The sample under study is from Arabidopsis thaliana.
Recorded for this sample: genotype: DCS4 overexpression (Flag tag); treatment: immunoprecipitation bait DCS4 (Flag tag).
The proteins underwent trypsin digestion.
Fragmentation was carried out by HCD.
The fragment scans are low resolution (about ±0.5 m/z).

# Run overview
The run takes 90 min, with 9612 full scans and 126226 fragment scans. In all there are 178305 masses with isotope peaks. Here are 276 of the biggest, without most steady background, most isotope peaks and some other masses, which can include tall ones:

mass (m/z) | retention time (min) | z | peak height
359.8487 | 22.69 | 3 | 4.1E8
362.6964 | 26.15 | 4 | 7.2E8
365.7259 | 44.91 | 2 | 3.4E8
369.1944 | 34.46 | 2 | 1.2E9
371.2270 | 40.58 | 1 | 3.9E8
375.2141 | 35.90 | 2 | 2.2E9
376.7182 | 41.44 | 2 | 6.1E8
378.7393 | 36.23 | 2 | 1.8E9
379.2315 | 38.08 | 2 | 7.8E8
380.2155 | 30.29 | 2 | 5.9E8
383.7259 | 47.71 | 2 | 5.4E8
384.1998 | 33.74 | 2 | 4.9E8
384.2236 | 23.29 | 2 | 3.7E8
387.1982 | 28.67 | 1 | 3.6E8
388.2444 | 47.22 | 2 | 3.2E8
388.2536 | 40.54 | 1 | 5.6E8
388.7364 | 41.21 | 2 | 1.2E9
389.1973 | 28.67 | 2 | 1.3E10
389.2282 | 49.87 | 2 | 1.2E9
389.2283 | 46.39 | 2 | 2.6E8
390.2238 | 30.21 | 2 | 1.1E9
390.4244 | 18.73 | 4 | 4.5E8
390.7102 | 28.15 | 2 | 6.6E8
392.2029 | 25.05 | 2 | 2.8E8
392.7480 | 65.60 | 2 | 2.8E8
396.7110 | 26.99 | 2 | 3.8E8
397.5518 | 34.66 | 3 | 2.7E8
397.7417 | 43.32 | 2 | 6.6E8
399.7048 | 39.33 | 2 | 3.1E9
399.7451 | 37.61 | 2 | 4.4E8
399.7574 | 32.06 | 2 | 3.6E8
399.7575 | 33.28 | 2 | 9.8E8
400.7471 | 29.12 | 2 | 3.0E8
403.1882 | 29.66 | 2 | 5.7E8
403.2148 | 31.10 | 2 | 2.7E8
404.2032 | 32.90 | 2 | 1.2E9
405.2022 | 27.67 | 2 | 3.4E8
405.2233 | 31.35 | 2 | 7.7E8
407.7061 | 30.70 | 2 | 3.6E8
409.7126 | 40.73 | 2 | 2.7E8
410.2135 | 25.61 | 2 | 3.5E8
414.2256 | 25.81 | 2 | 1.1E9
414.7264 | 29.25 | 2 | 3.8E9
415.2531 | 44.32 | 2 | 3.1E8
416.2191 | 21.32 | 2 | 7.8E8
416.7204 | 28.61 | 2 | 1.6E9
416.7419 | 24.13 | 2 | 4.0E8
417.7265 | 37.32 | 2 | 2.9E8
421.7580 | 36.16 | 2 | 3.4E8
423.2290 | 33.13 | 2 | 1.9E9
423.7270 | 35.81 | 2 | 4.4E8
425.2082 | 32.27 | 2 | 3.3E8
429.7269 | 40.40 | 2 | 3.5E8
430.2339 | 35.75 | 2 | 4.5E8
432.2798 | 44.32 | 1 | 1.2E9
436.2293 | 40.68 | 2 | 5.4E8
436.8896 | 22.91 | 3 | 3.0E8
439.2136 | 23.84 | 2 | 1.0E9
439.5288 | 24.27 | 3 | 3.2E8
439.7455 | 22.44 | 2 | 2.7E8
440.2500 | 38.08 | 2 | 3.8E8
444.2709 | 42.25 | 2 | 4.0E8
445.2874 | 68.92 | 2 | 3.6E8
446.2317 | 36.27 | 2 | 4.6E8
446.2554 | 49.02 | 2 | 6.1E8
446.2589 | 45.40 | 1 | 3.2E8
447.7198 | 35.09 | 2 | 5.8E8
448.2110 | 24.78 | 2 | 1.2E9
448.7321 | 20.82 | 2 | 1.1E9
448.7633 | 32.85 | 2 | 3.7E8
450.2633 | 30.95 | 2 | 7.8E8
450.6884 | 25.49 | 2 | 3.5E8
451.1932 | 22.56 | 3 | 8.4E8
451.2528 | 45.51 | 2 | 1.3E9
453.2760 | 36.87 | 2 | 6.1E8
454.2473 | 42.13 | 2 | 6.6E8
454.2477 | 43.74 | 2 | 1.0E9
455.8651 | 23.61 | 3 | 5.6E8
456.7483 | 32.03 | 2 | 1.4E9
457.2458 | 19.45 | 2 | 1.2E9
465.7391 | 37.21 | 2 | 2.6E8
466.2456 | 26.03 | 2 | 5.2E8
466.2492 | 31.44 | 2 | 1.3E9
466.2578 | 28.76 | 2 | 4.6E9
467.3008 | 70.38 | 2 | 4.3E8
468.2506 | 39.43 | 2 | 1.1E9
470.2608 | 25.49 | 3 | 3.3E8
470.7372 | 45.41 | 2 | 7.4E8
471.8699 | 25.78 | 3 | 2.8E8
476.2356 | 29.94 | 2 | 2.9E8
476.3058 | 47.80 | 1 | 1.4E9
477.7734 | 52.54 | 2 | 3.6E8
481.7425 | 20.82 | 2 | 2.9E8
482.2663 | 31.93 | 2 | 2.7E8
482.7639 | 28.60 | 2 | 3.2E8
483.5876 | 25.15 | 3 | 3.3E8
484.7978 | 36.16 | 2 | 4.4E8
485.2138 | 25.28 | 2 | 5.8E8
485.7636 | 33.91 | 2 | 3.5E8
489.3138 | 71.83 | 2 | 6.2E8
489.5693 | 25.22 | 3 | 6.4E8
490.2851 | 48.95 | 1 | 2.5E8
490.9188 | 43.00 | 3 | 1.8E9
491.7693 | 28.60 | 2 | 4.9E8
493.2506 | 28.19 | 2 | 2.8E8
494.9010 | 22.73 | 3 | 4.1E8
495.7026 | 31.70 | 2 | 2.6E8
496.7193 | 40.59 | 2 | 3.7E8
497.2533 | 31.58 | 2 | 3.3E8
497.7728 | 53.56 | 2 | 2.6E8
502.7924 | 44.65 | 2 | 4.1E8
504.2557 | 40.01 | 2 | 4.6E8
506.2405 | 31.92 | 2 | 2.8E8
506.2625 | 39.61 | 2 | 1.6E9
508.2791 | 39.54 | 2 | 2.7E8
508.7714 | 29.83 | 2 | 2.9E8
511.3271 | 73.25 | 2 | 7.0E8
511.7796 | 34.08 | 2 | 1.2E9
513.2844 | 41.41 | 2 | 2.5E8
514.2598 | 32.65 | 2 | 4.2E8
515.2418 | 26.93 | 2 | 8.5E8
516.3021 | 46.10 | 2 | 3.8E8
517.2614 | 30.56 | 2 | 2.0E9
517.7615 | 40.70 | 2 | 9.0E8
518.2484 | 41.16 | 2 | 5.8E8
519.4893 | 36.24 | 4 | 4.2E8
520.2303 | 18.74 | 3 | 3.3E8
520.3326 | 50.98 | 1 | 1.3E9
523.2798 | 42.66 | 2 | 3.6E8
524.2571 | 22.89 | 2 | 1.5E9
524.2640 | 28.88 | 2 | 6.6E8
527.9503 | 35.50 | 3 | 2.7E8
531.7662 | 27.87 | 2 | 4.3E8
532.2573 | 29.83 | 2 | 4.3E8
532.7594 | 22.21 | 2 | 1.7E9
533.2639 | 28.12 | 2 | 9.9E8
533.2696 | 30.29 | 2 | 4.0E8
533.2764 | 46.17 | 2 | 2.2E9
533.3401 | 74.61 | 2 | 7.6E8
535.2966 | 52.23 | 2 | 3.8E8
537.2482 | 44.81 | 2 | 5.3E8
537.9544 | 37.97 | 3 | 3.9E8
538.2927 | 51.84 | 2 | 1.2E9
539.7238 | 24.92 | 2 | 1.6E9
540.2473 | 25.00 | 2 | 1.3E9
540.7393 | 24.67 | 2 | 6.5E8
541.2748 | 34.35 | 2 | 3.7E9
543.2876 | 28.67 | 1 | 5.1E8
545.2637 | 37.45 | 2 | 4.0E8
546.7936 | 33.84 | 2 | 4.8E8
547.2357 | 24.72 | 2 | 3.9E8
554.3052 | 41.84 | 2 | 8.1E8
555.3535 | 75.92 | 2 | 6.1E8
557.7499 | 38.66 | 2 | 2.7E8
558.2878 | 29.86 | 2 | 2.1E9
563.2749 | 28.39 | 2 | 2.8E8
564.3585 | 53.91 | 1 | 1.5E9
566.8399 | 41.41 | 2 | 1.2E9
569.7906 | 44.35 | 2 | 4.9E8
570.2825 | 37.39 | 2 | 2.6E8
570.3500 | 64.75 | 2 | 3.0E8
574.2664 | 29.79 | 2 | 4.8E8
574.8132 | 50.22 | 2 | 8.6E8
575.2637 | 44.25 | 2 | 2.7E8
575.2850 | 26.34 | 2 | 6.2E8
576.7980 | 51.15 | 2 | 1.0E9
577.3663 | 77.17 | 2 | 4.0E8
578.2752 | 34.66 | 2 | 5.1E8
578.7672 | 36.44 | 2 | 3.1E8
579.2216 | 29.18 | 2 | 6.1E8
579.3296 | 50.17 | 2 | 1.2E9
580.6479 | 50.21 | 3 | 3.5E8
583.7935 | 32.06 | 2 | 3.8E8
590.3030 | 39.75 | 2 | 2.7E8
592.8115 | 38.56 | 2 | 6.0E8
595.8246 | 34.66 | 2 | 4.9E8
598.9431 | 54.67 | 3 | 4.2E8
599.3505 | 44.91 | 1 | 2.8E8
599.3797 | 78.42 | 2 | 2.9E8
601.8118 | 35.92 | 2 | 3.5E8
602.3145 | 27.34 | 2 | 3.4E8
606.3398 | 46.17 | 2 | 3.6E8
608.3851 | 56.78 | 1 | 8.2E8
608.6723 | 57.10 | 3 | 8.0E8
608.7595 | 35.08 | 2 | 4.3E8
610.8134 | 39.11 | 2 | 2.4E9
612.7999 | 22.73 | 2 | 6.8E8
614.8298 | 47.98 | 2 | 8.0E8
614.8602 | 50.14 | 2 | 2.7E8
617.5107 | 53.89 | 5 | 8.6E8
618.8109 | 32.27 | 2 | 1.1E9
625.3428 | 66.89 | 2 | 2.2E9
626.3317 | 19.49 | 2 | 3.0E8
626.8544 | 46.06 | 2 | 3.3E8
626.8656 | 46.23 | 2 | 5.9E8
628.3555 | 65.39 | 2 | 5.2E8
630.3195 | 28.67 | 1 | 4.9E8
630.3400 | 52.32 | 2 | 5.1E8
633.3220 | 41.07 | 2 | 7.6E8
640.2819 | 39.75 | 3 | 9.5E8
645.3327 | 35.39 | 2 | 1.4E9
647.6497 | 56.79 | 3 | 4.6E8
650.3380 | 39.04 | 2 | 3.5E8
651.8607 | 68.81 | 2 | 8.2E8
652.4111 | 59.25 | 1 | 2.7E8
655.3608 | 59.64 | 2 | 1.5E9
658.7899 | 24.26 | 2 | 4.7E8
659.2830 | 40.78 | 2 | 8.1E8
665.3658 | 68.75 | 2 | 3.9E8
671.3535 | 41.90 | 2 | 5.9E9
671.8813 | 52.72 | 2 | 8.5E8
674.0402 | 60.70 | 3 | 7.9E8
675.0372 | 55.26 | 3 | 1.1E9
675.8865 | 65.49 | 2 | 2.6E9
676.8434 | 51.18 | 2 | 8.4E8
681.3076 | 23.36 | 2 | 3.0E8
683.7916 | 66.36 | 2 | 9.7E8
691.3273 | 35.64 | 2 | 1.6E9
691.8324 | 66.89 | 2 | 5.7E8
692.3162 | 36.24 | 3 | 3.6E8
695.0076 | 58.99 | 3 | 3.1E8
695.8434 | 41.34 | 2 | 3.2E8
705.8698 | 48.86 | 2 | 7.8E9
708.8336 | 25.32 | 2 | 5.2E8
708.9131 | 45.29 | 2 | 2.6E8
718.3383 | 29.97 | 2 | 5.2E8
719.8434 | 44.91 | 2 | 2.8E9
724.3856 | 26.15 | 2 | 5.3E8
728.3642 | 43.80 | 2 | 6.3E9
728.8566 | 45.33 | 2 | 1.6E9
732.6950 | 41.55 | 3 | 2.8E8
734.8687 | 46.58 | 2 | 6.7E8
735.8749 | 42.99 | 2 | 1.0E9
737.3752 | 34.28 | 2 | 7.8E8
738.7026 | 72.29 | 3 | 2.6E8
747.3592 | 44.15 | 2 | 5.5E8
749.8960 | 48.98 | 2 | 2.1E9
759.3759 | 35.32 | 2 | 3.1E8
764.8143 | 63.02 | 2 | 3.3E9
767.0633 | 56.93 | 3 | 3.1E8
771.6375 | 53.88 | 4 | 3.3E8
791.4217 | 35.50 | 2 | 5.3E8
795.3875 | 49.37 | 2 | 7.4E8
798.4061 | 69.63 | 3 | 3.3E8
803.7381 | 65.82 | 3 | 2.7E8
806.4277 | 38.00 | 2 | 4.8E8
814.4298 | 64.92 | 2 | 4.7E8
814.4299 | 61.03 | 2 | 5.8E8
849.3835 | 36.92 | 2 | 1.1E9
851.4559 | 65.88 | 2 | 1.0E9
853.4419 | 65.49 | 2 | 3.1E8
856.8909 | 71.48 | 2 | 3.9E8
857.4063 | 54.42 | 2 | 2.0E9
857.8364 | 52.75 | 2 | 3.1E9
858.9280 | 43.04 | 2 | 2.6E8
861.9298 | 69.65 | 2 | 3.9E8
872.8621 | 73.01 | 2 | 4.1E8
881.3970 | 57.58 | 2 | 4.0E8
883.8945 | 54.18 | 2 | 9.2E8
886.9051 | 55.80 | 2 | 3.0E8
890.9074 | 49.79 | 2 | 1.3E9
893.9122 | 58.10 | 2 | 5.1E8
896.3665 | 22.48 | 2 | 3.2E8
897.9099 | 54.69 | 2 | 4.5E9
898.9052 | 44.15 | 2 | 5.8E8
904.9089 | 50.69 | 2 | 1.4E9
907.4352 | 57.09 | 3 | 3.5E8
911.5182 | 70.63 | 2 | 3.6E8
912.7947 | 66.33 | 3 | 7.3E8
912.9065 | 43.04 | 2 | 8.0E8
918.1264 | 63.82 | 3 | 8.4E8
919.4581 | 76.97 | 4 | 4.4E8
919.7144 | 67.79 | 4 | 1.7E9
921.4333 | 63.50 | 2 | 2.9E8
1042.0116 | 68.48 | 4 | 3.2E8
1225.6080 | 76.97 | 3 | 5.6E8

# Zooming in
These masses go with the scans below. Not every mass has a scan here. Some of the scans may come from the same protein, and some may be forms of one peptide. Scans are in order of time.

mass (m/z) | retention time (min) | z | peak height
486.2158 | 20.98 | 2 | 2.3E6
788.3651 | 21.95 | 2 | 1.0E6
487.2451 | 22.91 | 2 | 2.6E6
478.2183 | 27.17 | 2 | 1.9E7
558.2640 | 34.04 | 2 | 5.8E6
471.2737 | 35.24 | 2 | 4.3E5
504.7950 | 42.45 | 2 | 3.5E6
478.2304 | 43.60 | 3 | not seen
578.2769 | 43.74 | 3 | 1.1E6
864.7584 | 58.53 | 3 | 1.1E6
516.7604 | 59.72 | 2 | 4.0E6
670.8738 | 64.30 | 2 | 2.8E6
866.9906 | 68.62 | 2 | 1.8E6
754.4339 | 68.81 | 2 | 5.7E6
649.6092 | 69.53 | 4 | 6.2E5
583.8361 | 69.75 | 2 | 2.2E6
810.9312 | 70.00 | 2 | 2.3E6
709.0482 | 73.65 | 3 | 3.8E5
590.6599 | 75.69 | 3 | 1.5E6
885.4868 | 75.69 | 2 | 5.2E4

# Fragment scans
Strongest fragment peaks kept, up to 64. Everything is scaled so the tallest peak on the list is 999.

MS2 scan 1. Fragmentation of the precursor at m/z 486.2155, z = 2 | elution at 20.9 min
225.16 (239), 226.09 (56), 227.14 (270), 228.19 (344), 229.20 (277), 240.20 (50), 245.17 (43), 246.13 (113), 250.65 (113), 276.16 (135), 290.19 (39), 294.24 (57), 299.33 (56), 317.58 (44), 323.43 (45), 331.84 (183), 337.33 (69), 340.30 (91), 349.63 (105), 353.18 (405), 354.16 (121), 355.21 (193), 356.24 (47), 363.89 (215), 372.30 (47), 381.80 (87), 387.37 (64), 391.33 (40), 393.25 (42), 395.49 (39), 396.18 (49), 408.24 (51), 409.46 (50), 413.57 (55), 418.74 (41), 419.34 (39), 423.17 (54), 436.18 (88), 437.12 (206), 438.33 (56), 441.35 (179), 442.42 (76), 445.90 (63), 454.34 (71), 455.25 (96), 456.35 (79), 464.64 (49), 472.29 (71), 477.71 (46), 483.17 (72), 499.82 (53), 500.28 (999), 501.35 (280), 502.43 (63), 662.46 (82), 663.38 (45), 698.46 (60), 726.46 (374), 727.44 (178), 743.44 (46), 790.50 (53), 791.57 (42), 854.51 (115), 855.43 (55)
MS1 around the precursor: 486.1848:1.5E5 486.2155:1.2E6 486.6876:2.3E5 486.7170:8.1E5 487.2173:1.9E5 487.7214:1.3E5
Matched peaks: 246.13 y_2 +QV | 225.16 b_2 +SH | 353.18 b_3 +Q | 500.28 b_4 +M(ox) | 250.65 b_4^2 | 726.46 b_6 +PE | 363.89 b_6^2 | 854.51 b_7 +Q | 228.19 y_2-H2O | 454.34 y_4-H2O | 455.25 y_4-NH3 | 483.17 b_4-NH3 | 354.16 b_3 iso1 | 501.35 b_4 iso1 | 727.44 b_6 iso1 | 855.43 b_7 iso1
Possible sequences:
- SHQM(ox)PEQV [confident]
Source protein: Clathrin heavy chain 1 (CHC1, Q0WNJ6) (or a close relative)

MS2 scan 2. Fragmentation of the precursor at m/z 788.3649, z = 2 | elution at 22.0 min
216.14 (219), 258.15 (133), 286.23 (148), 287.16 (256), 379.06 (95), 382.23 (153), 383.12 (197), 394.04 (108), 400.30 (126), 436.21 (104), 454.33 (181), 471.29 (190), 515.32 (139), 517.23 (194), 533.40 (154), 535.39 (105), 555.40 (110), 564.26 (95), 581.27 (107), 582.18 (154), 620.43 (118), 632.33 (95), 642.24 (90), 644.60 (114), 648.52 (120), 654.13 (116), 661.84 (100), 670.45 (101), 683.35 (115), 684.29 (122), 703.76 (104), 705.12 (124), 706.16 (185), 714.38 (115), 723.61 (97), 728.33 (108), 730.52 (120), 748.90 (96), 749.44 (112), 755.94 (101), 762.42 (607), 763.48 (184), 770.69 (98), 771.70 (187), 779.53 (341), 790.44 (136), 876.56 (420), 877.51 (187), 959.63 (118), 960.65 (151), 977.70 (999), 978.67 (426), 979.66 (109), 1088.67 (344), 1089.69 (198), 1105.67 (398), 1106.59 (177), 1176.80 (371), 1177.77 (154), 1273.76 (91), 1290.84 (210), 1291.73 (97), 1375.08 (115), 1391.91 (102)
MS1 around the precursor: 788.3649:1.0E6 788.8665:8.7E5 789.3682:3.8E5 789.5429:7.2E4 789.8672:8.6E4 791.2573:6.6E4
Matched peaks: 533.40 y_4 | 648.52 y_5 +D | 762.42 y_7 +GG | 876.56 y_8 +N | 977.70 y_9 +T | 1105.67 y_10 +Q | 1176.80 y_11 +A | 1290.84 y_12 +N | 1391.91 y_13 +T | 286.23 b_3 +ALT | 400.30 b_4 +N | 471.29 b_5 +A | 515.32 y_4-H2O | 959.63 y_9-H2O | 960.65 y_9-NH3 | 1088.67 y_10-NH3 | 1273.76 y_12-NH3 | 454.33 b_5-NH3 | 779.53 p-H2O^2 | 763.48 y_7 iso1 | 877.51 y_8 iso1 | 978.67 y_9 iso1 | 1089.69 y_10-NH3 iso1 | 1106.59 y_10 iso1 | 1177.77 y_11 iso1 | 1291.73 y_12 iso1
Possible sequences:
- ALTNAQTNGGDQEEK [confident]
Source protein: FAD/NAD(P)-binding oxidoreductase family protein (CTF2A, Q9ZQN9)

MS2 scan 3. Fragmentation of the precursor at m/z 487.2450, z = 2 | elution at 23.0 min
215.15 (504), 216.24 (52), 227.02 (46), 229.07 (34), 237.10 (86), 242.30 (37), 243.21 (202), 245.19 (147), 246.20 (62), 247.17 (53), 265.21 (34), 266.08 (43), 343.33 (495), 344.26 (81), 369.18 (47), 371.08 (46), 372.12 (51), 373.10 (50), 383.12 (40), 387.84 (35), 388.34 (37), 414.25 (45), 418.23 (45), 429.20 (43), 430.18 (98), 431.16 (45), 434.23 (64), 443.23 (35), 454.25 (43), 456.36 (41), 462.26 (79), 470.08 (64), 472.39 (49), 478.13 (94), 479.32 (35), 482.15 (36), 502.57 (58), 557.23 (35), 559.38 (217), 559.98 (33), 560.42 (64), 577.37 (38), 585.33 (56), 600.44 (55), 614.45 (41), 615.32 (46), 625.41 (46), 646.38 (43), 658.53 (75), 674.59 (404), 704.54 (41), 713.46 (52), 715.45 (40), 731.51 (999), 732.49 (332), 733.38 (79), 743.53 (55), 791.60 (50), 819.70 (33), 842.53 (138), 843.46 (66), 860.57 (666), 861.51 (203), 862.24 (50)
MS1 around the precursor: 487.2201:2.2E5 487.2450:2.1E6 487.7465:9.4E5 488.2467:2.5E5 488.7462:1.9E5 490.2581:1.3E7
Matched peaks: 343.33 y_3 +PVK | 472.39 y_4 +E | 237.10 y_4^2 | 559.38 y_5 +S | 674.59 y_6 +D | 731.51 y_7 +G | 860.57 y_8 +E | 243.21 b_2 +IE | 713.46 y_7-H2O | 842.53 y_8-H2O | 215.15 a_2 | 478.13 p-H2O^2 | 732.49 y_7 iso1 | 861.51 y_8 iso1
Possible sequences:
- IEGDSEPVK [confident]
Source protein: Clathrin heavy chain 1 (CHC1, Q0WNJ6) (or a close relative)

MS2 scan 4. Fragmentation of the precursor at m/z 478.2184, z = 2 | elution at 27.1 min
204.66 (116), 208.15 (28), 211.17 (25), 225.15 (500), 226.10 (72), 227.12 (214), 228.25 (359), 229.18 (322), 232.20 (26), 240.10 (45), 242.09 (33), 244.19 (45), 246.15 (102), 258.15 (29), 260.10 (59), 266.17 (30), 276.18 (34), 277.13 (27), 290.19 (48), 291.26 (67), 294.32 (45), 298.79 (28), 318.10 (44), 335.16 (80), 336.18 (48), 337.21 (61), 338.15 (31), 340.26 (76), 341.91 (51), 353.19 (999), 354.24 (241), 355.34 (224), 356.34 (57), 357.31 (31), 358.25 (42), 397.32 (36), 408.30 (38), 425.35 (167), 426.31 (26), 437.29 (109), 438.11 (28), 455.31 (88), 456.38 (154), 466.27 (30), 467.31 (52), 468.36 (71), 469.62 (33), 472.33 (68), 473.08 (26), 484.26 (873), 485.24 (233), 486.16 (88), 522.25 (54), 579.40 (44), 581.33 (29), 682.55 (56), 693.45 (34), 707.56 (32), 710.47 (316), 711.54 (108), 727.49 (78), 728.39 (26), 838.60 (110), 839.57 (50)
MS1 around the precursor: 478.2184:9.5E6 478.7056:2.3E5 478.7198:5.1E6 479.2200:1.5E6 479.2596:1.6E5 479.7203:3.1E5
Relative to scan 1, this peptide measures about 15.99 Da lighter. Recurring here: that scan's b_2, b_3 and y_2. Shifted by that mass: scan 1's b_4 to 484.26, b_6 to 710.47.
Matched peaks: 246.15 y_2 +QV | 472.33 y_4 +PE | 225.15 b_2 +SH | 353.19 b_3 +Q | 484.26 b_4 +M | 581.33 b_5 +P | 710.47 b_6 +E | 228.25 y_2-H2O | 358.25 y_3-NH3 | 455.31 y_4-NH3 | 335.16 b_3-H2O | 466.27 b_4-H2O | 467.31 b_4-NH3 | 354.24 b_3 iso1 | 485.24 b_4 iso1 | 711.54 b_6 iso1
Possible sequences:
- SHQMPEQV [confident]
Source protein: Clathrin heavy chain 1 (CHC1, Q0WNJ6) (or a close relative)

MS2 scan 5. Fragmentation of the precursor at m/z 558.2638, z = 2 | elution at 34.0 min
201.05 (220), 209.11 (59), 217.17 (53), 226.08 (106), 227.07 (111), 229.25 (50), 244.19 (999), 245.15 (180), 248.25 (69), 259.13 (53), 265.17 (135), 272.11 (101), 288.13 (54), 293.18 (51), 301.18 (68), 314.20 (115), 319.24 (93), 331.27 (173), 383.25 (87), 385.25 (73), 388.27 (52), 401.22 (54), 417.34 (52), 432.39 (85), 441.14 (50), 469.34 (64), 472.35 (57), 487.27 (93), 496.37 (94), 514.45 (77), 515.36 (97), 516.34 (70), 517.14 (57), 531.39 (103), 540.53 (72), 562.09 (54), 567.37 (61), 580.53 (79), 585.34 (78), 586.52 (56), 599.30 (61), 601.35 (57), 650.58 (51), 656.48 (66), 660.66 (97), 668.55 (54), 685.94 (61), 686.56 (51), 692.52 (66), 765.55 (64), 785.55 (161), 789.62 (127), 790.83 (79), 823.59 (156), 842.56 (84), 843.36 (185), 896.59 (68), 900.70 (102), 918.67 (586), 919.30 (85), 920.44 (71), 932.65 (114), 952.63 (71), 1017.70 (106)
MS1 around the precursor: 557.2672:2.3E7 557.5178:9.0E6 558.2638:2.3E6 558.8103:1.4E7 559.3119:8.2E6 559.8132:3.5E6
Matched peaks: 331.27 y_3 +SPQ | 531.39 y_5 +AE | 201.05 b_2 +EA | 272.11 b_3 +A | 401.22 b_4 +E | 656.48 b_7 +LAA | 785.55 b_8 +E | 226.08 y_2-H2O | 314.20 y_3-NH3 | 383.25 b_4-H2O | 496.37 b_5-H2O | 567.37 b_6-H2O | 244.19 y_2 or a_3
Possible sequences:
- EAAELAAESPQ [confident]
Source protein: Clathrin heavy chain 1 (CHC1, Q0WNJ6) (or a close relative)

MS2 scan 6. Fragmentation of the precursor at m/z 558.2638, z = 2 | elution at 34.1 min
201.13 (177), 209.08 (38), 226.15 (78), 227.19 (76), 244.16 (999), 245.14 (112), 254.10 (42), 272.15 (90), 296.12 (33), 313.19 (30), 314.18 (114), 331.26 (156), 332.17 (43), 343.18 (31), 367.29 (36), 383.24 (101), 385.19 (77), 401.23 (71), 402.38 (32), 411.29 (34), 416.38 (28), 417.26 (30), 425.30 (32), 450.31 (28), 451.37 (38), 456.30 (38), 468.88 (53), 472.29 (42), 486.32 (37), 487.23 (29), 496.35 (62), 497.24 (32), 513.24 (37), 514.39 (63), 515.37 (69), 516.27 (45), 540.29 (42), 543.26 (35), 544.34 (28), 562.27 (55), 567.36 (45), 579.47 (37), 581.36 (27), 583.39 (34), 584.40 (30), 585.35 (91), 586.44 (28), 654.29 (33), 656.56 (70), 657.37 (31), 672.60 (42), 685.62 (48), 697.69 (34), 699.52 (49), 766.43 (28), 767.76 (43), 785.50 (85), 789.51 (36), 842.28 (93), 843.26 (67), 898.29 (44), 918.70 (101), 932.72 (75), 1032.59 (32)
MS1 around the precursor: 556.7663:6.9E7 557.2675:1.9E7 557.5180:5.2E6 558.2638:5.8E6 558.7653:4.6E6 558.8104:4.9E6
Same precursor as scan 5 and at about the same time. Shared peaks include scan 5's b_2, b_3, b_4, b_8 and y_3.
Matched peaks: 331.26 y_3 +SPQ | 201.13 b_2 +EA | 272.15 b_3 +A | 401.23 b_4 +E | 514.39 b_5 +L | 585.35 b_6 +A | 785.50 b_8 +AE | 226.15 y_2-H2O | 313.19 y_3-H2O | 314.18 y_3-NH3 | 513.24 y_5-H2O | 254.10 b_3-H2O | 383.24 b_4-H2O | 496.35 b_5-H2O | 567.36 b_6-H2O | 486.32 a_5 | 244.16 y_2 or a_3 | 586.44 b_6 iso1
Possible sequences:
- EAAELAAESPQ [confident]
Source protein: Clathrin heavy chain 1 (CHC1, Q0WNJ6) (or a close relative)

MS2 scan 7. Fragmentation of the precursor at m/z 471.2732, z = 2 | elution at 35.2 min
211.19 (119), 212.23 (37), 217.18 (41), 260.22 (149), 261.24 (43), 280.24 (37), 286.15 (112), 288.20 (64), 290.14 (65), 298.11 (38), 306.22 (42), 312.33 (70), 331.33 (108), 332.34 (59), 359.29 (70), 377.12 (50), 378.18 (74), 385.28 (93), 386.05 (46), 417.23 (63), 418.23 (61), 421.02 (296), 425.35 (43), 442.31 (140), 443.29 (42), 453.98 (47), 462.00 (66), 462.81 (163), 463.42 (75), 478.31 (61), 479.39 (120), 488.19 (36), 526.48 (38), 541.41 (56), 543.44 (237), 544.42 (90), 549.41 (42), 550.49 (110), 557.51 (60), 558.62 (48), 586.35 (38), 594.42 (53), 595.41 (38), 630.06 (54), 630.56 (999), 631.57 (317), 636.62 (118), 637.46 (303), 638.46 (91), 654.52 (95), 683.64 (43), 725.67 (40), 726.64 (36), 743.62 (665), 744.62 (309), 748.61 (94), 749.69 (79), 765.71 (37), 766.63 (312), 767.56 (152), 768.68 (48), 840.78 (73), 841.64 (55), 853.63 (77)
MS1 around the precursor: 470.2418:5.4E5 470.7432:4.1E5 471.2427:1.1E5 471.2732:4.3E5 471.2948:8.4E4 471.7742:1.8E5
Matched peaks: 288.20 y_2 +LR | 385.28 y_3 +P | 442.31 y_4 +G | 543.44 y_5 +T | 630.56 y_6 +S | 743.62 y_7 +L | 421.02 y_8^2 +P | 312.33 b_3 +TPL | 557.51 b_6 +STG | 654.52 b_7 +P | 425.35 y_4-NH3 | 526.48 y_5-NH3 | 443.29 y_4 iso1 | 544.42 y_5 iso1 | 631.57 y_6 iso1 | 744.62 y_7 iso1
Possible sequences:
- TPLSTGPLR [confident]
Source protein: Nuclear pore complex protein NUP214 (NUP214, F4I1T7)

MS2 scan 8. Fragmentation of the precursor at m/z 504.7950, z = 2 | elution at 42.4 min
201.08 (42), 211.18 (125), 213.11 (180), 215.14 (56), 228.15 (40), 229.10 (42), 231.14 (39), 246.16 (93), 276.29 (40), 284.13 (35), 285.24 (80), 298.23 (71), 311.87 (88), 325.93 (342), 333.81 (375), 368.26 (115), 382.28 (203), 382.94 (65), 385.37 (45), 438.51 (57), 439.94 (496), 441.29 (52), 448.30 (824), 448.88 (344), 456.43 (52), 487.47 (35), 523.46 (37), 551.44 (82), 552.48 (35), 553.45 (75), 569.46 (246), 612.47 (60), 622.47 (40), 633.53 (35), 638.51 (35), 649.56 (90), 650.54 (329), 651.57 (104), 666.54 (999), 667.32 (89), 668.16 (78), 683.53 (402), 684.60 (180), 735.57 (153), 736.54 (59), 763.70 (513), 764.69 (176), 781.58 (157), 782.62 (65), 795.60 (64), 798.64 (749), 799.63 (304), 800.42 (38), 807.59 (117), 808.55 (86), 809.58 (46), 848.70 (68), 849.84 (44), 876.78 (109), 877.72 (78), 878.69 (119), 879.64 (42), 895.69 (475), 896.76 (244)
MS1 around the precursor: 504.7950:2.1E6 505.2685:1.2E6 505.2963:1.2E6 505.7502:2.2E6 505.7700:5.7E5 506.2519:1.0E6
Matched peaks: 246.16 y_2 +IN | 456.43 y_4 +PL | 612.47 y_5 +R | 683.53 y_6 +A | 798.64 y_7 +D | 895.69 y_8 +P | 448.30 y_8^2 | 211.18 b_2 +LP | 553.45 b_5 +DAR | 650.54 b_6 +P | 325.93 b_6^2 | 763.70 b_7 +L | 876.78 b_8 +I | 781.58 y_7-NH3 | 878.69 y_8-NH3 | 633.53 b_6-NH3 | 735.57 a_7 | 848.70 a_8 | 651.57 b_6 iso1 | 684.60 y_6 iso1 | 764.69 b_7 iso1 | 782.62 y_7-NH3 iso1 | 799.63 y_7 iso1 | 879.64 y_8-NH3 iso1 | 896.76 y_8 iso1
Possible sequences:
- LPDARPLIN [confident]
Source protein: Clathrin heavy chain 1 (CHC1, Q0WNJ6) (or a close relative)

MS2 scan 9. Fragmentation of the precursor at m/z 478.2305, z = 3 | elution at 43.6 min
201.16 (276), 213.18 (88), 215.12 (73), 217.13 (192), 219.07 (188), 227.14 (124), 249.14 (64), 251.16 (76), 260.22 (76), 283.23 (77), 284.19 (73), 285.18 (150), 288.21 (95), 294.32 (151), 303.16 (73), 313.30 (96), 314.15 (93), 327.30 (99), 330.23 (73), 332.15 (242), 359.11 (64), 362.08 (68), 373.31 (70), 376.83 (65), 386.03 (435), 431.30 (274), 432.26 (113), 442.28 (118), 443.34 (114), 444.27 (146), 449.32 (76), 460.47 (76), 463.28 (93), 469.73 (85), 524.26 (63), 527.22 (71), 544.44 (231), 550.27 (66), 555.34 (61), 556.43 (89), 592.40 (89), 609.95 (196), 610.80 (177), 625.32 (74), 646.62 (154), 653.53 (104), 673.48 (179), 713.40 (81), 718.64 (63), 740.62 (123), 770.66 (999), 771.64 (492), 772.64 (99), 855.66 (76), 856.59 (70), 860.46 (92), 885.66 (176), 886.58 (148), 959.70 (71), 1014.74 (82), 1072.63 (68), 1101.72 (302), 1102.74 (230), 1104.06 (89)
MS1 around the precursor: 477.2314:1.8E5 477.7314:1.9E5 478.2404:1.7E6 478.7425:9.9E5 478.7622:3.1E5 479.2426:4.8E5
Matched peaks: 294.32 y_2 +FK | 431.30 y_3 +H | 544.44 y_4 +I | 673.48 y_5 +E | 770.66 y_6 +P | 386.03 y_6^2 | 885.66 y_7 +D | 1014.74 y_8 +E | 1101.72 y_9 +S | 201.16 b_2 +LS | 376.83 y_6-H2O^2 | 332.15 b_3 or b_6^2 | 771.64 y_6 iso1 | 1102.74 y_9 iso1
Possible sequences:
- LSMSEDPEIHFK [confident]
Source protein: Clathrin heavy chain 1 (CHC1, Q0WNJ6) (or a close relative)

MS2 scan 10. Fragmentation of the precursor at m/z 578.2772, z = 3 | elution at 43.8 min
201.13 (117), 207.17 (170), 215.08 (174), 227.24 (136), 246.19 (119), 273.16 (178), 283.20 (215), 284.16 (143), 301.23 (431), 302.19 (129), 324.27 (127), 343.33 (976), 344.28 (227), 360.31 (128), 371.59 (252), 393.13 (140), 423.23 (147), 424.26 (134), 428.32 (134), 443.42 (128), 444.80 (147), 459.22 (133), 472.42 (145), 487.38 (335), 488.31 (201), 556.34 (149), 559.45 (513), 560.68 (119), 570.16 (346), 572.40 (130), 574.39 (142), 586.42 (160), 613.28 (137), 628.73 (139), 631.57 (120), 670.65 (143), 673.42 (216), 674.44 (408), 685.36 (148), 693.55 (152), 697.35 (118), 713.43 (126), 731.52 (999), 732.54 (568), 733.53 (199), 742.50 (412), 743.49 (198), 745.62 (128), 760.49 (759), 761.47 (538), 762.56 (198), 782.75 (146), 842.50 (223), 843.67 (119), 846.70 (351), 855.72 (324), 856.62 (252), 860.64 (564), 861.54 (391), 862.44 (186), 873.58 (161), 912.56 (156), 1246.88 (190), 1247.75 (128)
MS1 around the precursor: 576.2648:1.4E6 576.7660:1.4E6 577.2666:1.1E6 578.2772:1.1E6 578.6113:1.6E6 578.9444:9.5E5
Compared with scan 3, the neutral mass is about 759.33 Da heavier. Recurring here: that scan's y_3, y_4, y_5, y_6, y_7 and y_8.
Matched peaks: 246.19 y_2 +VK | 343.33 y_3 +P | 472.42 y_4 +E | 559.45 y_5 +S | 674.44 y_6 +D | 731.52 y_7 +G | 860.64 y_8 +E | 673.42 b_5 | 760.49 b_6 +S | 873.58 b_7 +I | 631.57 b_11^2 | 713.43 y_7-H2O | 842.50 y_8-H2O | 742.50 b_6-H2O | 428.32 b_7-H2O^2 | 487.38 b_4 or y_9^2 | 572.40 p-H2O^3 | 732.54 y_7 iso1 | 743.49 b_6-H2O iso1 | 843.67 y_8-H2O iso1 | 861.54 y_8 iso1
Possible sequences:
- SVYHWSIEGDSEPVK [confident]
Source protein: Clathrin heavy chain 1 (CHC1, Q0WNJ6) (or a close relative)

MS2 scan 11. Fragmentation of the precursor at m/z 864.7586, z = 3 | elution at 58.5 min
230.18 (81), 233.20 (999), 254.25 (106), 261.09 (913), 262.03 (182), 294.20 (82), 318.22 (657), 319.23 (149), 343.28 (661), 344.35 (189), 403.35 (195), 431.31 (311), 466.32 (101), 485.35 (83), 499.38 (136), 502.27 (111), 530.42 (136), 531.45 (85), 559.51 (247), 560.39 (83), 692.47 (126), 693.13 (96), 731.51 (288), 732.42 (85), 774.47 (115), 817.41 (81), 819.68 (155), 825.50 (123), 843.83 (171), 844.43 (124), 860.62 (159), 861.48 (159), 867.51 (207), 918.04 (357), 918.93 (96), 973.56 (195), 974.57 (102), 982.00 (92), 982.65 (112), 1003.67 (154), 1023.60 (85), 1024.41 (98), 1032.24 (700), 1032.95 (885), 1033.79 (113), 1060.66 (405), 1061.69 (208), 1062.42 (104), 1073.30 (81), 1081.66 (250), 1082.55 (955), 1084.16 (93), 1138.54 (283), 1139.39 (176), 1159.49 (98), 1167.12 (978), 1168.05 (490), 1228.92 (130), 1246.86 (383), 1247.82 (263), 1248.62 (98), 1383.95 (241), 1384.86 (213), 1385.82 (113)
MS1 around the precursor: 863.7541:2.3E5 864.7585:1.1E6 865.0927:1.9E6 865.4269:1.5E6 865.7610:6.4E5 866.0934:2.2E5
Against scan 10, the neutral mass is about 859.44 Da heavier. Shared peaks include that scan's y_3, y_5 and y_7.
Matched peaks: 343.28 y_3 +PVK | 559.51 y_5 +SE | 731.51 y_7 +GD | 973.56 y_9 +IE | 1060.66 y_10 +S | 1246.86 y_11 +W | 1383.95 y_12 +H | 692.47 y_12^2 | 1032.24 y_18^2 | 1081.66 y_19^2 +V | 1138.54 y_20^2 +L | 261.09 b_2 +M(ox)L | 318.22 b_3 +G | 431.31 b_4 +L | 530.42 b_5 +V | 233.20 a_2 | 403.35 a_4 | 860.62 b_8 or y_8 | 560.39 y_5 iso1 | 732.42 y_7 iso1 | 974.57 y_9 iso1 | 1061.69 y_10 iso1 | 1247.82 y_11 iso1 | 1384.86 y_12 iso1
Possible sequences:
- M(ox)LGLVTQTSVYHWSIEGDSEPVK [confident]
Source protein: Clathrin heavy chain 1 (CHC1, Q0WNJ6)

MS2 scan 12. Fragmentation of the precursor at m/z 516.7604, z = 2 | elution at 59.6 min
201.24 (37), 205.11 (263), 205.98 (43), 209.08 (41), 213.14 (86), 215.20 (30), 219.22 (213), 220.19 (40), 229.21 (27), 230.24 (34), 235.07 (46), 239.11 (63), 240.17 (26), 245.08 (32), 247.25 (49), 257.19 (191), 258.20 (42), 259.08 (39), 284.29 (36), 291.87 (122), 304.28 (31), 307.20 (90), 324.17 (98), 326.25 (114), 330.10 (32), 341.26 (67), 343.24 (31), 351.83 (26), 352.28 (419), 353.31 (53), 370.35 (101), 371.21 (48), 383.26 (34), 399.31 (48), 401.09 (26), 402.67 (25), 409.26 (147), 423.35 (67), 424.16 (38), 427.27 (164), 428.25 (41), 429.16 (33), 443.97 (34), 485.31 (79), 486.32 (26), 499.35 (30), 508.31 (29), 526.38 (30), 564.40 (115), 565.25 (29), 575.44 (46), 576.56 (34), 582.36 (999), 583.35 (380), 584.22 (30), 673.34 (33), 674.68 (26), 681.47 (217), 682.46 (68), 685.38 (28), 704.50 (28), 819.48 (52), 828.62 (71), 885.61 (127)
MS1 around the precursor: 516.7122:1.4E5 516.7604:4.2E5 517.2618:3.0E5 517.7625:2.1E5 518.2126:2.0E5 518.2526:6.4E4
Matched peaks: 257.19 y_2 +TH | 370.35 y_3 +L | 485.31 y_4 +D | 582.36 y_5 +P | 291.87 y_5^2 | 681.47 y_6 +V | 828.62 y_7 +F | 885.61 y_8 +G | 205.11 b_2 +FG | 352.28 b_3 +F | 564.40 y_5-H2O | 324.17 a_3 | 423.35 a_4 | 486.32 y_4 iso1 | 565.25 y_5-H2O iso1 | 583.35 y_5 iso1 | 682.46 y_6 iso1
Possible sequences:
- FGFVPDLTH [confident]
Source protein: Clathrin heavy chain 1 (CHC1, Q0WNJ6)

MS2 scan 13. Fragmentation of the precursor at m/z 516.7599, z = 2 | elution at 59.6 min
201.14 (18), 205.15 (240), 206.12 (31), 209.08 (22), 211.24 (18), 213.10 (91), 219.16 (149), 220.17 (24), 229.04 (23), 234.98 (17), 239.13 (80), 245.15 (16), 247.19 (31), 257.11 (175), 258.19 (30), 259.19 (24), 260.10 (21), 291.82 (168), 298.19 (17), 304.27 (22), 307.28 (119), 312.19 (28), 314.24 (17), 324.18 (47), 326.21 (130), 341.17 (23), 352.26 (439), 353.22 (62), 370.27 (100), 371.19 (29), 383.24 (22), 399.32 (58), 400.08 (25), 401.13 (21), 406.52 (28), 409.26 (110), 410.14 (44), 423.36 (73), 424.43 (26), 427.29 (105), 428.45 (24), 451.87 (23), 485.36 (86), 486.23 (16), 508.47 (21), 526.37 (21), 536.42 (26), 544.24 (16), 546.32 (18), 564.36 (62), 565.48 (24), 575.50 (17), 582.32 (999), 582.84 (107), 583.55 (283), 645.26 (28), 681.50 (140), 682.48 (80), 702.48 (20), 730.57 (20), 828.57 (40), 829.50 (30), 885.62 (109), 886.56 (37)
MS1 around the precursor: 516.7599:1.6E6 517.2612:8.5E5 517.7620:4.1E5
The same precursor as scan 12 and at about the same time. Recurring here: that scan's y_2, y_3, y_4, y_5, y_5^2, y_6, y_7 and y_8.
Matched peaks: 257.11 y_2 +TH | 370.27 y_3 +L | 485.36 y_4 +D | 582.32 y_5 +P | 291.82 y_5^2 | 681.50 y_6 +V | 828.57 y_7 +F | 885.62 y_8 +G | 205.15 b_2 +FG | 352.26 b_3 +F | 239.13 y_2-H2O | 564.36 y_5-H2O | 324.18 a_3 | 423.36 a_4 | 371.19 y_3 iso1 | 486.23 y_4 iso1 | 565.48 y_5-H2O iso1 | 682.48 y_6 iso1 | 886.56 y_8 iso1
Possible sequences:
- FGFVPDLTH [confident]
Source protein: Clathrin heavy chain 1 (CHC1, Q0WNJ6)

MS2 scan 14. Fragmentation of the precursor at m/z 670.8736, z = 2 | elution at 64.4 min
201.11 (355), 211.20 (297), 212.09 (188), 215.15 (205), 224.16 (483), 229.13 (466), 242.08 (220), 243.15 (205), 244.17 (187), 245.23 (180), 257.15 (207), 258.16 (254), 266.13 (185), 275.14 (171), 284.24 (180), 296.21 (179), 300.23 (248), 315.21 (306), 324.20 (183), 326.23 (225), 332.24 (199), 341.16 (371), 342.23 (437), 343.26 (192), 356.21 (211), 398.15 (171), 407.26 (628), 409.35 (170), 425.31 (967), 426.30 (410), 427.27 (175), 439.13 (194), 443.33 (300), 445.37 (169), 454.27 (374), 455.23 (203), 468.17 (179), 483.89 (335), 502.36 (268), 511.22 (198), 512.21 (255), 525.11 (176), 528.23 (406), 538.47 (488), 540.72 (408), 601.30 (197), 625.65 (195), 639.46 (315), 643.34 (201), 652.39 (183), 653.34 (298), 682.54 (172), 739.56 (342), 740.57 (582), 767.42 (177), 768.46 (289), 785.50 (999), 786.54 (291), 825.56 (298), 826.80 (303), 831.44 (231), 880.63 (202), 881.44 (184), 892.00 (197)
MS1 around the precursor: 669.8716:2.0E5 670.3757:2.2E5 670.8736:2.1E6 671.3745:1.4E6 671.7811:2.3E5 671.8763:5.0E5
Matched peaks: 275.14 y_2 +QQ | 332.24 y_3 +G | 445.37 y_4 +I | 502.36 y_5 +G | 601.30 y_6 +V | 785.50 y_8 +PS | 229.13 b_2 +EV | 342.23 b_3 +L | 443.33 b_4 +T | 653.34 b_6 +LP | 740.57 b_7 +S | 257.15 y_2-H2O | 258.16 y_2-NH3 | 767.42 y_8-H2O | 768.46 y_8-NH3 | 211.20 b_2-H2O | 324.20 b_3-H2O | 425.31 b_4-H2O | 538.47 b_5-H2O | 201.11 a_2 | 786.54 y_8 iso1
Possible sequences:
- EVLTLPSVGIGQQ [confident]
Source protein: Clathrin heavy chain 1 (CHC1, Q0WNJ6)

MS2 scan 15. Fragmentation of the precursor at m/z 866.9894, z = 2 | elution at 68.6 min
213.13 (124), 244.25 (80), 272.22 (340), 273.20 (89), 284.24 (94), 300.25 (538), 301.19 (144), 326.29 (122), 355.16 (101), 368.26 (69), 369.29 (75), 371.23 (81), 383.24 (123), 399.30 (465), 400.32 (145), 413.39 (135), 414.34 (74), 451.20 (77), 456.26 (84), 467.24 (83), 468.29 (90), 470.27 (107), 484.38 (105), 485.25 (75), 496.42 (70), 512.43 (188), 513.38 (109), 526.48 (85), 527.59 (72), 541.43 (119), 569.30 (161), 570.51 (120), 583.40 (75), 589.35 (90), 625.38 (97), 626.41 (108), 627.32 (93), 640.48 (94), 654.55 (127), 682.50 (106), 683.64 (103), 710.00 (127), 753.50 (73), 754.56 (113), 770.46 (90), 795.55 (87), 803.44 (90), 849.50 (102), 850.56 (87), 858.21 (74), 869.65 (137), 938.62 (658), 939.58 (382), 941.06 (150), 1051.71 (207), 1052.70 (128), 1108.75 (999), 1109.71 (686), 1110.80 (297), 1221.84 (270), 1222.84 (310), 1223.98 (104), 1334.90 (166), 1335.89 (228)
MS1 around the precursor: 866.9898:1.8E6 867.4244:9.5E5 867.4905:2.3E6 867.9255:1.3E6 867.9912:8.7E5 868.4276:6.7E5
Matched peaks: 244.25 y_2 +PQ | 626.41 y_5 +PER | 770.46 y_7 +GS | 938.62 y_9 +AP | 1051.71 y_10 +I | 526.48 y_10^2 | 1108.75 y_11 +G | 1221.84 y_12 +I | 1334.90 y_13 +L | 300.25 b_2 +WL | 399.30 b_3 +V | 512.43 b_4 +L | 682.50 b_6 +IG | 795.55 b_7 +I | 753.50 y_7-NH3 | 272.22 a_2 | 484.38 a_4 | 654.55 a_6 | 858.21 p-H2O^2 | 939.58 y_9 iso1 | 1052.70 y_10 iso1 | 1109.71 y_11 iso1
Possible sequences:
- WLVLIGIAPGSPERPQ [confident]
Source protein: Clathrin heavy chain 1 (CHC1, Q0WNJ6)

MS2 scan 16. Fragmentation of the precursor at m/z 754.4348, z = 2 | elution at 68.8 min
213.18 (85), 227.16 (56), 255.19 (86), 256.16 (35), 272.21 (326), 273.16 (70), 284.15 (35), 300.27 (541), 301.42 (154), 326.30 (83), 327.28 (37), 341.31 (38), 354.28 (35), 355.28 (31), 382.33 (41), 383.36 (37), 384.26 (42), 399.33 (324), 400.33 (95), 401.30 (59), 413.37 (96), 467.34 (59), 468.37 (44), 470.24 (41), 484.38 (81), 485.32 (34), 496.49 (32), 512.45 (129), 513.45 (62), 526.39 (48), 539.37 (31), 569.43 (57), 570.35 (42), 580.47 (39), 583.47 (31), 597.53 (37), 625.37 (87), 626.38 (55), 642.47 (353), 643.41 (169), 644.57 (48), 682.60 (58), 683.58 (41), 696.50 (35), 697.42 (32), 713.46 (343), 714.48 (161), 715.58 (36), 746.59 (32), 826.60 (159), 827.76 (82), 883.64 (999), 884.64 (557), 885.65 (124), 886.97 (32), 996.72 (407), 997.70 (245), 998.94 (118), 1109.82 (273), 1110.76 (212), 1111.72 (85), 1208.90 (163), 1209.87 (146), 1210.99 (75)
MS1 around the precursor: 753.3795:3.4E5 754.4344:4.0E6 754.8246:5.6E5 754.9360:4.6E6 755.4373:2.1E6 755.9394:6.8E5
Relative to scan 15, the neutral mass is about 225.11 Da lighter. Shared peaks include that scan's b_2, b_3, b_4 and b_6. Moved by the same mass: scan 15's y_5 to 401.30 (y_3 here), y_9 to 713.46 (y_7 here), y_10 to 826.60 (y_8 here), y_11 to 883.64 (y_9 here), y_12 to 996.72 (y_10 here).
Matched peaks: 401.30 y_3 +PER | 642.47 y_6 +PGS | 713.46 y_7 +A | 826.60 y_8 +I | 883.64 y_9 +G | 996.72 y_10 +I | 1109.82 y_11 +L | 1208.90 y_12 +V | 300.27 b_2 +WL | 399.33 b_3 +V | 512.45 b_4 +L | 682.60 b_6 +IG | 384.26 y_3-NH3 | 696.50 y_7-NH3 | 382.33 b_3-NH3 | 272.21 a_2 | 484.38 a_4 | 597.53 a_5 | 625.37 y_6-NH3 or b_5 | 400.33 b_3 iso1 | 643.41 y_6 iso1 | 714.48 y_7 iso1 | 827.76 y_8 iso1 | 884.64 y_9 iso1 | 997.70 y_10 iso1 | 1110.76 y_11 iso1 | 1209.87 y_12 iso1
Possible sequences:
- WLVLIGIAPGSPER [confident]
Source protein: Clathrin heavy chain 1 (CHC1, Q0WNJ6) (or a close relative)

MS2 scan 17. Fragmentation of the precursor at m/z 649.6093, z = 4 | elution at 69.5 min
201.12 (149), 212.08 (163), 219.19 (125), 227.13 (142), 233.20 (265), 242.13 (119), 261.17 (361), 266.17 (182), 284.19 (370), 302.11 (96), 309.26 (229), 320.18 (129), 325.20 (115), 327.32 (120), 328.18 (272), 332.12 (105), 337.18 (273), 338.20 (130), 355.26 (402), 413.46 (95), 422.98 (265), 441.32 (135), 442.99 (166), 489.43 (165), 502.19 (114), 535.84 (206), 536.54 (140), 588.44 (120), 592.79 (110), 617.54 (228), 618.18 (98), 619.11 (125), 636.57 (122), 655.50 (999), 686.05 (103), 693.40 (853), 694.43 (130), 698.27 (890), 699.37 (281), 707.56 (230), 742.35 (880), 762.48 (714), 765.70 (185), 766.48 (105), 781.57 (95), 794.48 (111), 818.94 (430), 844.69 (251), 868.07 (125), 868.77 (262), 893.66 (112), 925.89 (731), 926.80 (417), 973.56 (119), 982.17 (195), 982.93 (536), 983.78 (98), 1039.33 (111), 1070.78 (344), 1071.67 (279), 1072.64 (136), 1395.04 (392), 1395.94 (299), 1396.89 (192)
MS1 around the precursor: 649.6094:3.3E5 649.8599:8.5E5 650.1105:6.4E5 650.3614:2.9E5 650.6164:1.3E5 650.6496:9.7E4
Matched peaks: 489.43 y_4 | 636.57 y_5 +F | 707.56 y_6 +A | 844.69 y_7 +H | 422.98 y_7^2 | 973.56 y_8 +E | 1070.78 y_9 +P | 1395.04 y_12 +PNL | 698.27 y_12^2 | 818.94 y_14^2 +LK | 925.89 y_16^2 +DV | 982.17 y_17^2 +L | 655.50 y_17^3 | 201.12 b_2 +EA | 355.26 b_4-H2O | 592.79 y_10^2 or b_11-H2O^2 | 1071.67 y_9 iso1 | 1395.94 y_12 iso1
Possible sequences:
- EATAFLLDVLKPNLPEHAFLQTK [confident]
Source protein: Clathrin heavy chain 1 (CHC1, Q0WNJ6)

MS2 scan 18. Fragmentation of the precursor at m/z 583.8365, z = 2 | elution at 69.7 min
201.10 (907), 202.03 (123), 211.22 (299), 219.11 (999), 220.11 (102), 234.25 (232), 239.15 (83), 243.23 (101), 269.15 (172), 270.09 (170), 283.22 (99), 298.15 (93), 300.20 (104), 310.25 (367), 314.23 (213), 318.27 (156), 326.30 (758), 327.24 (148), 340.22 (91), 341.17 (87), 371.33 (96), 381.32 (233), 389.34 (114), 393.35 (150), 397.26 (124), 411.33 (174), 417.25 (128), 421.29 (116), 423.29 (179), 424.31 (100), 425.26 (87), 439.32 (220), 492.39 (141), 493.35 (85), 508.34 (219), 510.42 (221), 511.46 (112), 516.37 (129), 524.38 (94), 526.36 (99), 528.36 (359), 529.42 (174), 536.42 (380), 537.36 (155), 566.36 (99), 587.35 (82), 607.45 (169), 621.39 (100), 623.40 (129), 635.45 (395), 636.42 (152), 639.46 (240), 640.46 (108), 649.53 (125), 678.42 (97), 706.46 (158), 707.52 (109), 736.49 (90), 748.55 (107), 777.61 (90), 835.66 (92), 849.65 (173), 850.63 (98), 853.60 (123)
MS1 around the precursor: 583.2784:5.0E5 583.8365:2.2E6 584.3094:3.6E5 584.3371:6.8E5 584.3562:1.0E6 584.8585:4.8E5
Matched peaks: 219.11 y_2 +AE | 318.27 y_3 +V | 528.36 y_5 +PL | 853.60 y_8 +PVE | 201.10 b_2 +SL | 314.23 b_3 +L | 411.33 b_4 +P | 510.42 b_5 +V | 639.46 b_6 +E | 736.49 b_7 +P | 849.65 b_8 +L | 300.20 y_3-H2O | 393.35 b_4-H2O | 492.39 b_5-H2O | 621.39 b_6-H2O | 640.46 b_6 iso1 | 850.63 b_8 iso1
Possible sequences:
- SLLPVEPLVAE [confident]
Source protein: Clathrin heavy chain 1 (CHC1, Q0WNJ6)

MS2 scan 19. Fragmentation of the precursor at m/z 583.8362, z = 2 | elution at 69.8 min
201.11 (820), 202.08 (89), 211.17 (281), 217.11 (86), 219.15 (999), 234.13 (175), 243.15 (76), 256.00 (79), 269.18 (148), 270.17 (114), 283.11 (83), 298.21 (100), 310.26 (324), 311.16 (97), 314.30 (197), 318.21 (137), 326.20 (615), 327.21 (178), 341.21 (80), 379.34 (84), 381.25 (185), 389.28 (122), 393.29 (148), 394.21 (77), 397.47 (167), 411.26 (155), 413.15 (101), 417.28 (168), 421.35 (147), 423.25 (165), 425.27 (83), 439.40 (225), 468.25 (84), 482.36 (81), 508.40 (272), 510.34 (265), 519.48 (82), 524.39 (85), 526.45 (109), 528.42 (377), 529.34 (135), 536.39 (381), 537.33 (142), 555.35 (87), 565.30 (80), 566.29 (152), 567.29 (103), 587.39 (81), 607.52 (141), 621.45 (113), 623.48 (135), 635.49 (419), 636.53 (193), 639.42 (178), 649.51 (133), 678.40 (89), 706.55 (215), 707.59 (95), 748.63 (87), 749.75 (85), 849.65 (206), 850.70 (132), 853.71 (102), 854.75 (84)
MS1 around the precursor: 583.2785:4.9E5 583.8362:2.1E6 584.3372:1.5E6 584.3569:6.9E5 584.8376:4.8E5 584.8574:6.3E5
Same precursor as scan 18 and at about the same time. Shared peaks include scan 18's b_3, b_4, b_5, b_6, b_8, y_2, y_3 and y_5.
Matched peaks: 219.15 y_2 +AE | 318.21 y_3 +V | 528.42 y_5 +PL | 201.11 b_2 +SL | 314.30 b_3 +L | 411.26 b_4 +P | 510.34 b_5 +V | 639.42 b_6 +E | 849.65 b_8 +PL | 393.29 b_4-H2O | 621.45 b_6-H2O | 529.34 y_5 iso1 | 850.70 b_8 iso1
Possible sequences:
- SLLPVEPLVAE [confident]
Source protein: Clathrin heavy chain 1 (CHC1, Q0WNJ6)

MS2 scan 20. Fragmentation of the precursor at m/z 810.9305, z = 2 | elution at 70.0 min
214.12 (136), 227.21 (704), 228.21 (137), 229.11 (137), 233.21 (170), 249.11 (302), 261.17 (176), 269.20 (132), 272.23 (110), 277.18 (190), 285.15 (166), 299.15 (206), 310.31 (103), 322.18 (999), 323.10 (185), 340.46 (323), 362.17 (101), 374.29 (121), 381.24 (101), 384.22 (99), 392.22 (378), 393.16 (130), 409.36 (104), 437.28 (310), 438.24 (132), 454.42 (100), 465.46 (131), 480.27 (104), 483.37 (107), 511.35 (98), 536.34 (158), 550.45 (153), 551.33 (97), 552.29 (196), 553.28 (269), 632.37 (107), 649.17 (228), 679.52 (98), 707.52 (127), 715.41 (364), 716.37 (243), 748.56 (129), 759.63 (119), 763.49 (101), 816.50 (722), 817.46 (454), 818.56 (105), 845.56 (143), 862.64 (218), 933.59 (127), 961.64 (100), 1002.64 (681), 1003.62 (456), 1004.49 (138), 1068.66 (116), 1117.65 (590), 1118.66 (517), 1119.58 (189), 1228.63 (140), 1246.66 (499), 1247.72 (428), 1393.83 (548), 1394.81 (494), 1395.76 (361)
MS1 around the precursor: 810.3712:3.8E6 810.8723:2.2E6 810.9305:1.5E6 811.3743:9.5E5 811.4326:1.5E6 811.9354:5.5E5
Matched peaks: 249.11 y_2 +DD | 362.17 y_3 +L | 759.63 y_7 | 1068.66 y_10 +PLV | 214.12 b_2 +VN | 553.28 b_6 | 763.49 b_8 +PL | 862.64 b_9 +V | 961.64 b_10 +V | 536.34 b_6-NH3 | 632.37 b_7-H2O | 845.56 b_9-NH3 | 454.42 a_5
Possible sequences:
- VNPGNAPLVVGQLLDD [likely]
Source protein: Clathrin heavy chain 1 (CHC1, Q0WNJ6) (or a close relative), if the peptide is right

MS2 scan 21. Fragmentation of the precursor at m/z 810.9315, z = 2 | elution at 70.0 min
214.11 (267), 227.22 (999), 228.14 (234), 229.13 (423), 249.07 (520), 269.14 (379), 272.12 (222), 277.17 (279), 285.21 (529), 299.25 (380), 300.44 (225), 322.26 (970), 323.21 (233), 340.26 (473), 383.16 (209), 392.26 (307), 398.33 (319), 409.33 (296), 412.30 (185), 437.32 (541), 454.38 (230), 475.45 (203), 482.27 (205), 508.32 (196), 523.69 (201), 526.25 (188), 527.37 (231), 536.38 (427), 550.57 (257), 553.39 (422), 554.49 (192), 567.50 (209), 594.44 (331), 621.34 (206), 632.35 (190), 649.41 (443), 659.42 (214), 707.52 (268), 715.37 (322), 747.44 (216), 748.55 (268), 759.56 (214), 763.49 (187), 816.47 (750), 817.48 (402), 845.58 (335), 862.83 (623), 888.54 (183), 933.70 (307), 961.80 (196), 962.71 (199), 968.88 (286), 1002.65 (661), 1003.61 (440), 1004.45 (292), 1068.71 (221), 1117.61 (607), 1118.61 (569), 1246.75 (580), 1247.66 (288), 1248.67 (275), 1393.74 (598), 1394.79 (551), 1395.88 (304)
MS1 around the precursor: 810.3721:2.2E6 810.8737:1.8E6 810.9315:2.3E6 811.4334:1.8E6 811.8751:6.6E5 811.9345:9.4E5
Matched peaks: 249.07 y_2 +DD | 475.45 y_4 +LL | 759.56 y_7 +VGQ | 1068.71 y_10 +PLV | 214.11 b_2 +VN | 482.27 b_5 +PGN | 553.39 b_6 +A | 763.49 b_8 +PL | 961.80 b_10 +VV | 536.38 b_6-NH3 | 632.35 b_7-H2O | 454.38 a_5 | 554.49 b_6 iso1
Possible sequences:
- VNPGNAPLVVGQLLDD [probable]
Source protein: Clathrin heavy chain 1 (CHC1, Q0WNJ6) (or a close relative)

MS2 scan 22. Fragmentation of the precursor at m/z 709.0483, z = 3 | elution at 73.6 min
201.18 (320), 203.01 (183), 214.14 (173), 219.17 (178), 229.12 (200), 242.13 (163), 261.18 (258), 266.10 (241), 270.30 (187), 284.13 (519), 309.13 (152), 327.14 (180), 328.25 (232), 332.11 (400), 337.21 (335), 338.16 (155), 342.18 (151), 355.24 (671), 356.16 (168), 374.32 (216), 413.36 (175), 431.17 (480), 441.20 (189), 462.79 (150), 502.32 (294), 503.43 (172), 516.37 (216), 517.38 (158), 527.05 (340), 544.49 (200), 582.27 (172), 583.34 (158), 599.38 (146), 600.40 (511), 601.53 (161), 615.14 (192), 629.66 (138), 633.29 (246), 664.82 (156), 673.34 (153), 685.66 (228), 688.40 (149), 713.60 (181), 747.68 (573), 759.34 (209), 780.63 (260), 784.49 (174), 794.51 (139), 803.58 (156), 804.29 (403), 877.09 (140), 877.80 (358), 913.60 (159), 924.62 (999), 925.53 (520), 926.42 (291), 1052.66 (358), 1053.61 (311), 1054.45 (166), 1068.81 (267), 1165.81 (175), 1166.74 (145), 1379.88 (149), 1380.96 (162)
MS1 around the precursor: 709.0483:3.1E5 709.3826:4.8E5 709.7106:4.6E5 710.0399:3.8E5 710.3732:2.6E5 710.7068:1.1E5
Against scan 17, this peptide measures about 470.29 Da lighter. The peaks in common include that scan's b_2. Moved by the same mass, divided by the ion's charge: scan 17's y_7 to 374.32 (y_3 here), y_9 to 600.40 (y_5 here), y_12 to 924.62 (y_8 here), y_12^2 to 462.79 (y_8^2 here).
Matched peaks: 374.32 y_3 +HAF | 600.40 y_5 +PE | 713.60 y_6 +L | 924.62 y_8 +PN | 462.79 y_8^2 | 1052.66 y_9 +K | 527.05 y_9^2 | 1165.81 y_10 +L | 1379.88 y_12 +DV | 201.18 b_2 +EA | 219.17 y_2-H2O | 794.51 y_14-H2O^2 | 284.13 b_3-H2O | 355.24 b_4-H2O | 502.32 b_5-H2O | 633.29 y_11^2 or b_6 | 356.16 b_4-H2O iso1 | 925.53 y_8 iso1 | 1166.74 y_10 iso1
Possible sequences:
- EATAFLLDVLKPNLPEHAF [confident]
Source protein: Clathrin heavy chain 1 (CHC1, Q0WNJ6)

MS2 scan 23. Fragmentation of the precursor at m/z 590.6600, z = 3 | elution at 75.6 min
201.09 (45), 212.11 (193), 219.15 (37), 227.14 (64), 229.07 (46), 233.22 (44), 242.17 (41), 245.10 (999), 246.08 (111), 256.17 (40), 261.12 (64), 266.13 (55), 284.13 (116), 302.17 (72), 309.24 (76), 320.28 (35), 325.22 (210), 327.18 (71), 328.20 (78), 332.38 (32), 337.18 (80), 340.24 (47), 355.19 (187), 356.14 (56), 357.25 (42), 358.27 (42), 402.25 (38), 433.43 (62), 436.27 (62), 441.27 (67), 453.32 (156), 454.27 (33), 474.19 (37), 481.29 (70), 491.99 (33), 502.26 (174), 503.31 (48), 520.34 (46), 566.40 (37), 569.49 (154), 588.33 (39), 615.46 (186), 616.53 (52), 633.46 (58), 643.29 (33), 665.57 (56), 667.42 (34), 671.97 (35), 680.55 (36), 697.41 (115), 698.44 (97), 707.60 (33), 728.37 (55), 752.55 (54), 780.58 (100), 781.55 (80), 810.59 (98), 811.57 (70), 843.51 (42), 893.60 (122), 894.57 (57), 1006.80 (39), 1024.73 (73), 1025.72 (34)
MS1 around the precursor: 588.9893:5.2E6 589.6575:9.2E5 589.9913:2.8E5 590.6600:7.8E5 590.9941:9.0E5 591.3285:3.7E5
Against scan 22, the neutral mass is about 355.16 Da lighter. Shared peaks include scan 22's b_2. Shifted by that mass: scan 22's y_5 to 245.10 (y_2 here), y_6 to 358.27 (y_3 here), y_9 to 697.41 (y_6 here), y_10 to 810.59 (y_7 here), y_12 to 1024.73 (y_9 here).
Matched peaks: 245.10 y_2 +PE | 358.27 y_3 +L | 697.41 y_6 +KPN | 810.59 y_7 +L | 1024.73 y_9 +DV | 201.09 b_2 +EA | 302.17 b_3 +T | 520.34 b_5 +AF | 633.46 b_6 +L | 227.14 y_2-H2O | 284.13 b_3-H2O | 355.19 b_4-H2O | 502.26 b_5-H2O | 615.46 b_6-H2O | 569.49 y_5 or y_10^2 | 356.14 b_4-H2O iso1 | 503.31 b_5-H2O iso1 | 616.53 b_6-H2O iso1 | 1025.72 y_9 iso1
Possible sequences:
- EATAFLLDVLKPNLPE [confident]
Source protein: Clathrin heavy chain 1 (CHC1, Q0WNJ6)

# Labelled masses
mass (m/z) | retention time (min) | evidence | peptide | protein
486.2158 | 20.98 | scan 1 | SHQM(ox)PEQV | CHC1 (or a close relative)
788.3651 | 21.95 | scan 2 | ALTNAQTNGGDQEEK | CTF2A
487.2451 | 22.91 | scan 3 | IEGDSEPVK | CHC1 (or a close relative)
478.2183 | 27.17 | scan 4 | SHQMPEQV | CHC1 (or a close relative)
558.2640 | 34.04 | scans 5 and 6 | EAAELAAESPQ | CHC1 (or a close relative)
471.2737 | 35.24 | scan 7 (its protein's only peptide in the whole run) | TPLSTGPLR | NUP214 (rests on one peptide)
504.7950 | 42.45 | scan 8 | LPDARPLIN | CHC1 (or a close relative)
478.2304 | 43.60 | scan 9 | LSMSEDPEIHFK | CHC1 (or a close relative)
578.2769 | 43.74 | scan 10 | SVYHWSIEGDSEPVK | CHC1 (or a close relative)
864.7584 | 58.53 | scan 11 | M(ox)LGLVTQTSVYHWSIEGDSEPVK | CHC1
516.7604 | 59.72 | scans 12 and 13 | FGFVPDLTH | CHC1
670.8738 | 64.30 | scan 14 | EVLTLPSVGIGQQ | CHC1
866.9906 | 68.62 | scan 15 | WLVLIGIAPGSPERPQ | CHC1
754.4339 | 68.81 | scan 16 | WLVLIGIAPGSPER | CHC1 (or a close relative)
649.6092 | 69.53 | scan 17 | EATAFLLDVLKPNLPEHAFLQTK | CHC1
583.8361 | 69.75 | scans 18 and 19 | SLLPVEPLVAE | CHC1
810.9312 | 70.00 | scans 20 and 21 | VNPGNAPLVVGQLLDD | CHC1 (or a close relative)
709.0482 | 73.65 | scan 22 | EATAFLLDVLKPNLPEHAF | CHC1
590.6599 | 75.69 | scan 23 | EATAFLLDVLKPNLPE | CHC1
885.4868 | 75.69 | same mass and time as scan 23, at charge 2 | EATAFLLDVLKPNLPE | CHC1

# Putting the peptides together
- Scans 1, 3, 4, 5, 6, 8, 9, 10, 11, 12, 13, 14, 15, 16, 17, 18, 19, 21, 22 and 23: 16 peptides of Clathrin heavy chain 1 (CHC1, Q0WNJ6). These scans cover residues 12-24, 107-114, 124-146, 170-185, 392-402, 575-597, 733-744, 782-790, 795-803, 821-836 and 852-862 of its 1705 residues. 8 of the peptides could also come from a close relative. Scan 20 may belong here too.